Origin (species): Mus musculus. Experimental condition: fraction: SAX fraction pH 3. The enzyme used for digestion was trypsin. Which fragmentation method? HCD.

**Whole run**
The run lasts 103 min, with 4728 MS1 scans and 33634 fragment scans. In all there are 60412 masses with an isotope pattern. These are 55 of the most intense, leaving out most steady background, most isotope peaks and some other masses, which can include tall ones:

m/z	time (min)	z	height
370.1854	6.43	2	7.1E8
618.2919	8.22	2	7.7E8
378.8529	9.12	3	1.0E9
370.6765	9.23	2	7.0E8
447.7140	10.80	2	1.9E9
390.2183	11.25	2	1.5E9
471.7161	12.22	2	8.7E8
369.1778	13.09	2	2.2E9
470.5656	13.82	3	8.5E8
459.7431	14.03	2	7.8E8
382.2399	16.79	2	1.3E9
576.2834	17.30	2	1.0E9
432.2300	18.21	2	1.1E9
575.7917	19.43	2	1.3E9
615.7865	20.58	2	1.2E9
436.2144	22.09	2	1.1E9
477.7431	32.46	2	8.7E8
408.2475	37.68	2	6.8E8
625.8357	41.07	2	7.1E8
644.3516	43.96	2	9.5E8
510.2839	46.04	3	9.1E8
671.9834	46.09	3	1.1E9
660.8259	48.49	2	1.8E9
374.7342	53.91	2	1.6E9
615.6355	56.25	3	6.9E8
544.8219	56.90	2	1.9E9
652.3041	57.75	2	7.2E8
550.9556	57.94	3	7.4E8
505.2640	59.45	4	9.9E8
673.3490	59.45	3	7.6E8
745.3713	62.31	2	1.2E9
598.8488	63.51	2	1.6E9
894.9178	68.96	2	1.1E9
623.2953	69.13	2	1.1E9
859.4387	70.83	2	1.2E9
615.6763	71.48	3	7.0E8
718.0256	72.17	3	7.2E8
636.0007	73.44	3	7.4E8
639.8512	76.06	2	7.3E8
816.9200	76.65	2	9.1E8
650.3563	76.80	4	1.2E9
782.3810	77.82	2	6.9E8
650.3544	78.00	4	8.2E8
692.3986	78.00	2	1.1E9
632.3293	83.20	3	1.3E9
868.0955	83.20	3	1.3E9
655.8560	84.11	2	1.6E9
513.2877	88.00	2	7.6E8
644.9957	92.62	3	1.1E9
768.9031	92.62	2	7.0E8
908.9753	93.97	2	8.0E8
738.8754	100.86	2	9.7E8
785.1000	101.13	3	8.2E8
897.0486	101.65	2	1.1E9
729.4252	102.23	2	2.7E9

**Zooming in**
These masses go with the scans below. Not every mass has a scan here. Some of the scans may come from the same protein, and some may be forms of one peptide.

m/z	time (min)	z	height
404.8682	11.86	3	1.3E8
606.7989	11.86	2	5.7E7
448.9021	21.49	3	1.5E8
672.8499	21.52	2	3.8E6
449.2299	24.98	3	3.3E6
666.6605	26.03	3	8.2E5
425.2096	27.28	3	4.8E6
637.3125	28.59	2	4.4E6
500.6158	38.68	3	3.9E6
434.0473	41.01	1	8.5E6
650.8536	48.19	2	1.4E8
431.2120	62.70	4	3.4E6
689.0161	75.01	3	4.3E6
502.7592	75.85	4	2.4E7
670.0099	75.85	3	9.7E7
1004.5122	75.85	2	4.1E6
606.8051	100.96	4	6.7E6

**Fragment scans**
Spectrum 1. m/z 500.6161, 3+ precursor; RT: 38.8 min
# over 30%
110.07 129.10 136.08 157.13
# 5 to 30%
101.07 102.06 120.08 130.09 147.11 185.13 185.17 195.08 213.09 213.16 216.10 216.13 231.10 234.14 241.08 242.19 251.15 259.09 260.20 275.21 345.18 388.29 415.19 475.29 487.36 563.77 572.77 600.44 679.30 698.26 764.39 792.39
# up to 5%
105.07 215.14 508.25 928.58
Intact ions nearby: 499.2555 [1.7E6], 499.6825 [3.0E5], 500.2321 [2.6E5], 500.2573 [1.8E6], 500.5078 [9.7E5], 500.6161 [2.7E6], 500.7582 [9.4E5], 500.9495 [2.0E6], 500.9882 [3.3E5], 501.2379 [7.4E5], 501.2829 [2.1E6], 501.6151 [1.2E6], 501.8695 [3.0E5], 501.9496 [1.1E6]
Annotated peaks: 129.10 y1-H2O, 157.13 a2, 147.11 y1, 130.09 y1-NH3, 600.44 y5, 102.06 Imm-E, 185.13 b2, 487.36 y4, 275.21 y2, 388.29 y3, 928.58 y8
Sequences that fit:
#1 ALEEEDNVLVLKK: 99%

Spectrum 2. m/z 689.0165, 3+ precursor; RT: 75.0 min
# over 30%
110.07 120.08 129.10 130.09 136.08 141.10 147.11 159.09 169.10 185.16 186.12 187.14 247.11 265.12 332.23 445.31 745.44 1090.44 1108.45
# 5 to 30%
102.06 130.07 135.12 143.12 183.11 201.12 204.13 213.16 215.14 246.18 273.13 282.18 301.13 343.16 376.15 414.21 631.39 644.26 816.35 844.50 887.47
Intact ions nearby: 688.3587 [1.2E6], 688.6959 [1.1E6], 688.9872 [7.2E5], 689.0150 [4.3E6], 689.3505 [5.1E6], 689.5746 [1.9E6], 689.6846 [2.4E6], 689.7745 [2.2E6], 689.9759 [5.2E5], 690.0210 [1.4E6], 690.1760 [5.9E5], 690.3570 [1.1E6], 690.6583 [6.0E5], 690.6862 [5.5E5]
Annotated peaks: 265.12 a2, 136.08 Imm-Y, 185.16 int IV-CO, 129.10 y1-H2O, 332.23 y2, 159.09 Imm-W, 1090.44 b10-H2O, 147.11 y1, 745.44 y5, 1108.45 b10, 130.09 y1-NH3, 445.31 y3, 213.16 int IV, 631.39 y4, 102.06 a1, 844.50 y6, 376.15 b3-H2O, 273.13 int NW-CO, 301.13 int NW, 414.21 int NWL
Sequences that fit:
#1 EYTAGREADDIVNWLK(+57.02)K: 40%

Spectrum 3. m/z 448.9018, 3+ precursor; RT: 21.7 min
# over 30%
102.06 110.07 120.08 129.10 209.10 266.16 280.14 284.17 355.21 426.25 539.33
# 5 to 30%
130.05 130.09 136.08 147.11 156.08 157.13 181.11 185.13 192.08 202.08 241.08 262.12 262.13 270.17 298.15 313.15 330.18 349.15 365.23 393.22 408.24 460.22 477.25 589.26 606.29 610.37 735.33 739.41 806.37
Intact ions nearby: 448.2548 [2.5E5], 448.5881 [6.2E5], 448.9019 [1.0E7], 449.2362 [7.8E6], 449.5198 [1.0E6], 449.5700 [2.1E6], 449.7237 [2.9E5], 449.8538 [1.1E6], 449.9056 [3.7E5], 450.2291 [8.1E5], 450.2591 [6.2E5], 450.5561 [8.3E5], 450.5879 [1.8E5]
Annotated peaks: 110.07 Imm-H, 102.06 Imm-E, 426.25 y4, 284.17 y2, 129.10 y1-H2O, 120.08 Imm-F, 209.10 int AH, 266.16 y2-H2O, 539.33 y5, 280.14 int AAH, 355.21 y3, 477.25 b4, 735.33 b6, 606.29 b5, 610.37 y6, 147.11 y1, 157.13 int AL-CO, 806.37 b7, 130.09 y1-NH3, 202.08 int SN, 460.22 b4-NH3, 185.13 int AL, 393.22 int LAAH, 330.18 b3, 313.15 b3-NH3, 181.11 int AH-CO, 349.15 int SNF, 739.41 y7, 408.24 y4-H2O, 589.26 b5-NH3, 270.17 y5²⁺, 262.12 int NF
Sequences that fit:
#1 KSNFEEALAAHK: 99%

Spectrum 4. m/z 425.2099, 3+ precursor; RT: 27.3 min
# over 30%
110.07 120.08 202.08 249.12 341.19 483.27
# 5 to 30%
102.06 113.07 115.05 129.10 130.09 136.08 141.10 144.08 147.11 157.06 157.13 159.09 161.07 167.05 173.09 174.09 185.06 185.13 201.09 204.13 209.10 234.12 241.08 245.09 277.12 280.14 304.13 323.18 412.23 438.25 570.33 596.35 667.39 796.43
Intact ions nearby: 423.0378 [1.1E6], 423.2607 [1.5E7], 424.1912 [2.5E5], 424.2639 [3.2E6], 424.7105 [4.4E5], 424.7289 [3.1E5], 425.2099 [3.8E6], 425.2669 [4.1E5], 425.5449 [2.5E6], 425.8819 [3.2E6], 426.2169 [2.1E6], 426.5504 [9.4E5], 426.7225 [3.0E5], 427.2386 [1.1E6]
Annotated peaks: 120.08 Imm-F, 341.19 y2, 483.27 y4, 110.07 Imm-H, 249.12 int FE-CO, 202.08 b2, 412.23 y3, 129.10 y1-H2O, 147.11 y1, 185.06 b2-NH3, 596.35 y5, 130.09 y1-NH3, 277.12 int FE, 667.39 y6, 323.18 y2-H2O, 102.06 Imm-E, 796.43 y7, 157.13 int AL-CO, 185.13 int AL, 174.09 a2, 201.09 int EA, 173.09 int EA-CO
Sequences that fit:
#1 SNFEEALAAH(+57.02)K: 75%

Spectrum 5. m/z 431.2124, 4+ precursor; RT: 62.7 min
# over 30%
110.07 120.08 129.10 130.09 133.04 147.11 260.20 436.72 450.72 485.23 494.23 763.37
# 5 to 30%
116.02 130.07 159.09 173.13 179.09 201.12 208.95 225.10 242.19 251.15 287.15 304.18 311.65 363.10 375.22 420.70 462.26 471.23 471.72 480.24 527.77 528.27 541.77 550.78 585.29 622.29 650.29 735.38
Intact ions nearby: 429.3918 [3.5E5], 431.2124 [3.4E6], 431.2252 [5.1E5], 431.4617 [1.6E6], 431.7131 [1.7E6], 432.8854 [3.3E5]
Annotated peaks: 110.07 Imm-H, 147.11 y1, 120.08 Imm-F, 260.20 y2, 129.10 y1-H2O, 485.23 b7-H2O²⁺, 494.23 b7²⁺, 130.09 y1-NH3, 133.04 Imm-C(cam), 450.72 b6²⁺, 763.37 b5, 735.38 y6, 287.15 b2-NH3, 159.09 Imm-W, 462.26 y4, 304.18 b2, 480.24 y8²⁺, 363.10 int C(+57.02)SD, 650.29 b4, 173.13 int SI-CO, 471.72 y8-NH3²⁺, 622.29 y5, 375.22 y3, 311.65 y5²⁺, 201.12 int SI, 528.27 y9-H2O²⁺ M+1, 471.23 y8-H2O²⁺, 242.19 y2-H2O, 527.77 y9-H2O²⁺, 225.10 int HS, 251.15 int LH, 550.78 b8²⁺, 541.77 b8-H2O²⁺
Sequences that fit:
#1 FRWC(+57.02)LHSIC(+57.02)SDLK: 99%

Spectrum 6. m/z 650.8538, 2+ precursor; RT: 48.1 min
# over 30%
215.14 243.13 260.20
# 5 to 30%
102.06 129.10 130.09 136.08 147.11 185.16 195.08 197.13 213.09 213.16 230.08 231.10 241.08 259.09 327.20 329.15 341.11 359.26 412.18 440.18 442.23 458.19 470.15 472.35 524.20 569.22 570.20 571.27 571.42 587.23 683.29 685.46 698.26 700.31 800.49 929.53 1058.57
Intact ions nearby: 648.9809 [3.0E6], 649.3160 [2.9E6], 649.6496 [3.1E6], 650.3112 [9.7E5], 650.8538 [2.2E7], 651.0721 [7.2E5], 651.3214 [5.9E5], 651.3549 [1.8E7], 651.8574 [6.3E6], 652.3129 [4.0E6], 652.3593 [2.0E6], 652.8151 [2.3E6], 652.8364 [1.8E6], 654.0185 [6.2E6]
Annotated peaks: 215.14 a2, 243.13 b2, 260.20 y2, 147.11 y1, 472.35 y4, 129.10 y1-H2O, 1058.57 y9, 359.26 y3, 102.06 Imm-E, 130.09 y1-NH3, 241.08 int EE-H2O, 329.15 int DNV, 800.49 y7, 929.53 y8, 213.16 int VL, 230.08 int DN, 259.09 int EE, 442.23 int DNVL, 458.19 int EDNV, 185.16 int VL-CO, 685.46 y6, 327.20 int NVL, 231.10 int EE-CO, 571.42 y5
Sequences that fit:
#1 LEEEDNVLVLK: 99%

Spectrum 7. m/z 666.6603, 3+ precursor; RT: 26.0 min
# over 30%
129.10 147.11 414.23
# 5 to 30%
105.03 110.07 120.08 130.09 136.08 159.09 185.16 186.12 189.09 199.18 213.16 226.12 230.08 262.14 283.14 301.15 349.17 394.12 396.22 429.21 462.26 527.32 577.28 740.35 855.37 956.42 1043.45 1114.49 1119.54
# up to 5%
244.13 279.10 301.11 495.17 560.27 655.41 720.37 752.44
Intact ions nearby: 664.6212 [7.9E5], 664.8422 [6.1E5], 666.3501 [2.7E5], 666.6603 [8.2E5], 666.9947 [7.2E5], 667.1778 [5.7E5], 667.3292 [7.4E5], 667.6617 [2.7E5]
Annotated peaks: 129.10 y1-H2O, 414.23 b4, 147.11 y1, 136.08 Imm-Y, 740.35 y6, 462.26 y4, 855.37 y7, 130.09 y1-NH3, 527.32 b5, 349.17 y3, 956.42 y8, 396.22 b4-H2O, 1043.45 y9, 577.28 y5, 283.14 b3-H2O, 230.08 int N(+0.98)N, 262.14 y2, 301.15 b3, 186.12 int GK, 1114.49 y10, 189.09 int ST, 429.21 int KN(+0.98)NA, 394.12 int DYD, 655.41 b6, 495.17 int TDYD, 279.10 int DY, 244.13 y2-H2O, 301.11 int N(+0.98)NA, 752.44 b7-H2O
Sequences that fit:
#1 DGKLIKN(+0.98)NASTDYDLSDK: 60%
#2 DGKLIKNN(+0.98)ASTDYDLSDK: 35%
Same sequence; the site is what is uncertain.

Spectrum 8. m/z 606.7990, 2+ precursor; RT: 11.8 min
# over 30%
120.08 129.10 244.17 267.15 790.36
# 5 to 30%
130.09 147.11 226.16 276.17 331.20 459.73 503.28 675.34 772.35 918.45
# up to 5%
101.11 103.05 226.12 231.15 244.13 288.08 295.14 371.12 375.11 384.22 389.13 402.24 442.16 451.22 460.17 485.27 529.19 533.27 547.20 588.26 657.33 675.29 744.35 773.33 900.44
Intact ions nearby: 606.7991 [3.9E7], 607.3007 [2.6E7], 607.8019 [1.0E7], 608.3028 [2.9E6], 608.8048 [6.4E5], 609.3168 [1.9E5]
Annotated peaks: 120.08 Imm-F, 129.10 y1-H2O, 790.36 y8, 244.17 y2, 267.15 a2, 918.45 y9, 331.20 y3, 147.11 y1, 459.73 y9²⁺, 226.16 y2-H2O, 503.28 y5, 276.17 int FK, 772.35 y8-H2O, 130.09 y1-NH3, 451.22 y9-NH3²⁺, 900.44 y9-H2O, 295.14 b2, 244.13 int KN(+0.98), 101.11 Imm-K, 773.33 y8-NH3, 402.24 y4, 288.08 int N(+0.98)GD, 384.22 y4-H2O, 485.27 y5-H2O, 389.13 int N(+0.98)GDT, 533.27 y10²⁺
Sequences that fit:
#1 FFKN(+0.98)GDTASPK: 99%

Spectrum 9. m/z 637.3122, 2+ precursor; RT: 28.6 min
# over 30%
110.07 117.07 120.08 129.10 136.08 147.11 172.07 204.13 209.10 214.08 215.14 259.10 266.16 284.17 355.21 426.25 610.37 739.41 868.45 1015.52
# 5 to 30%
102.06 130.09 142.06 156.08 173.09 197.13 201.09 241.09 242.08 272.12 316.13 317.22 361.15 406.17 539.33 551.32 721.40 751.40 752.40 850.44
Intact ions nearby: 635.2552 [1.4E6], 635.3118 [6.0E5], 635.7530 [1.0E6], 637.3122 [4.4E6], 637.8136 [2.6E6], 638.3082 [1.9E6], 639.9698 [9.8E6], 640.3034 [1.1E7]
Against scan 3, this peptide measures about 71.07 Da lighter. The peaks in common include that scan's y1, y2, y3, y4, y5, y6 and y7. Moved by the same mass: that scan's b3 to 259.10 (b2 here), b4 to 406.17 (b3 here).
Annotated peaks: 259.10 b2, 117.07 a1, 284.17 y2, 129.10 y1-H2O, 110.07 Imm-H, 266.16 y2-H2O, 739.41 y7, 120.08 Imm-F, 610.37 y6, 426.25 y4, 355.21 y3, 868.45 y8, 1015.52 y9, 209.10 int AH, 147.11 y1, 241.09 b2-H2O, 201.09 int EA, 130.09 y1-NH3, 539.33 y5, 102.06 Imm-E, 406.17 b3, 721.40 y7-H2O, 850.44 y8-H2O, 173.09 int EA-CO, 242.08 b2-NH3
Sequences that fit:
#1 (+57.02)-SNFEEALAAHK: 75%

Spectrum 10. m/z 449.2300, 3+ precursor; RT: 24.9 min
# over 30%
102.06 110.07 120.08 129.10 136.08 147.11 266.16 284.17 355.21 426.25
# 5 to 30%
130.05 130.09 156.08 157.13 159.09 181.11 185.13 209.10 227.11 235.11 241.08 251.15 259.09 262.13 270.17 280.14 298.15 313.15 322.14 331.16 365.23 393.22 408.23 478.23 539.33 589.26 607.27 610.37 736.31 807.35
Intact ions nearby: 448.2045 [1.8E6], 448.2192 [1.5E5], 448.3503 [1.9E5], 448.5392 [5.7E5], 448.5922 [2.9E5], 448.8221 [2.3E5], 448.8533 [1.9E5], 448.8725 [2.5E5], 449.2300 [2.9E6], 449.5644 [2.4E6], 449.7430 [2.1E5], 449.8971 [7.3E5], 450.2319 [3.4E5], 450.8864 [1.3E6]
Against scan 3, the neutral mass is about 0.98 Da heavier. Recurring here: that scan's y1, y2, y3, y4, y5, y5²⁺ and y6. Shifted by that mass: that scan's b3 to 331.16, b4 to 478.23, b5 to 607.27, b6 to 736.31, b7 to 807.35.
Annotated peaks: 110.07 Imm-H, 129.10 y1-H2O, 426.25 y4, 102.06 Imm-E, 120.08 Imm-F, 284.17 y2, 266.16 y2-H2O, 355.21 y3, 147.11 y1, 539.33 y5, 209.10 int AH, 280.14 int AAH, 610.37 y6, 130.09 y1-NH3, 607.27 b5, 157.13 int AL-CO, 478.23 b4, 736.31 b6, 807.35 b7, 241.08 int EE-H2O, 331.16 b3, 313.15 b3-H2O, 181.11 int AH-CO, 589.26 b5-H2O, 270.17 y5²⁺, 393.22 int LAAH, 408.23 y4-H2O, 185.13 int AL, 259.09 int EE
Sequences that fit:
#1 KSN(+0.98)FEEALAAHK: 98%

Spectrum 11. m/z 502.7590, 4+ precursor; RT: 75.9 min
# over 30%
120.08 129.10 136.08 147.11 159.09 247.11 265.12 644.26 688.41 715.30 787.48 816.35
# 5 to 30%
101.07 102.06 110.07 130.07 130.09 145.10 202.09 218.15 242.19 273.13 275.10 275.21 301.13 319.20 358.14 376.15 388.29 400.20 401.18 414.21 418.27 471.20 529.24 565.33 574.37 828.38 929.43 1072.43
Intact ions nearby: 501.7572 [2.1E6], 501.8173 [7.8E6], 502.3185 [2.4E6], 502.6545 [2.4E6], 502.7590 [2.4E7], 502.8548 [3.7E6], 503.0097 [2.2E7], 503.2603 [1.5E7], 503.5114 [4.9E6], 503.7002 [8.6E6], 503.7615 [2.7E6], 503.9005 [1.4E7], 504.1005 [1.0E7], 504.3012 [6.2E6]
Annotated peaks: 136.08 Imm-Y, 129.10 y1-H2O, 688.41 y5, 147.11 y1, 159.09 Imm-W, 787.48 y6, 265.12 a2, 275.21 y2, 130.09 y1-NH3, 414.21 int NWL, 574.37 y4, 275.10 b2-H2O, 400.20 int VNW, 388.29 y3, 376.15 b3-H2O, 102.06 a1
Sequences that fit:
#1 EYTAGREADDIVNWLKK: 90%

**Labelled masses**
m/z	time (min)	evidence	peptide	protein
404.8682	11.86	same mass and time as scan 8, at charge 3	FFKN(+0.98)GDTASPK	P4hb
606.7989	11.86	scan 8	FFKN(+0.98)GDTASPK	P4hb
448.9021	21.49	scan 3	KSNFEEALAAHK	P4hb
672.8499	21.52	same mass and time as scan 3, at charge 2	KSNFEEALAAHK	P4hb
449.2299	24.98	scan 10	KSN(+0.98)FEEALAAHK	P4hb
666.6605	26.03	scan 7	DGKLIKN(+0.98)NASTDYDLSDK (site uncertain)	Rpl3
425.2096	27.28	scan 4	SNFEEALAAH(+57.02)K (uncertain)	P4hb, if the peptide is right
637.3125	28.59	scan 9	(+57.02)-SNFEEALAAHK (uncertain)	P4hb, if the peptide is right
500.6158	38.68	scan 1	ALEEEDNVLVLKK	P4hb
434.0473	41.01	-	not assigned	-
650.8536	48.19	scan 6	LEEEDNVLVLK	P4hb
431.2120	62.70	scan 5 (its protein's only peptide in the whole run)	FRWC(+57.02)LHSIC(+57.02)SDLK	Pla2g12b (rests on one peptide)
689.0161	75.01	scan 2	EYTAGREADDIVNWLK(+57.02)K (only a guess)	P4hb, if the peptide is right
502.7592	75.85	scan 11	EYTAGREADDIVNWLKK	P4hb
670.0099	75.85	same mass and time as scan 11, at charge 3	EYTAGREADDIVNWLKK	P4hb
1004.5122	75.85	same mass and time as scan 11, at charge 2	EYTAGREADDIVNWLKK	P4hb
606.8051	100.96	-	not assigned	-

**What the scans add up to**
- Scans 1, 3, 6, 8, 10 and 11: 5 peptides of Protein disulfide-isomerase (P4hb, P09103). These scans cover residues 21-44 and 106-133 of its 509 residues. Scans 2, 4 and 9 may belong here too.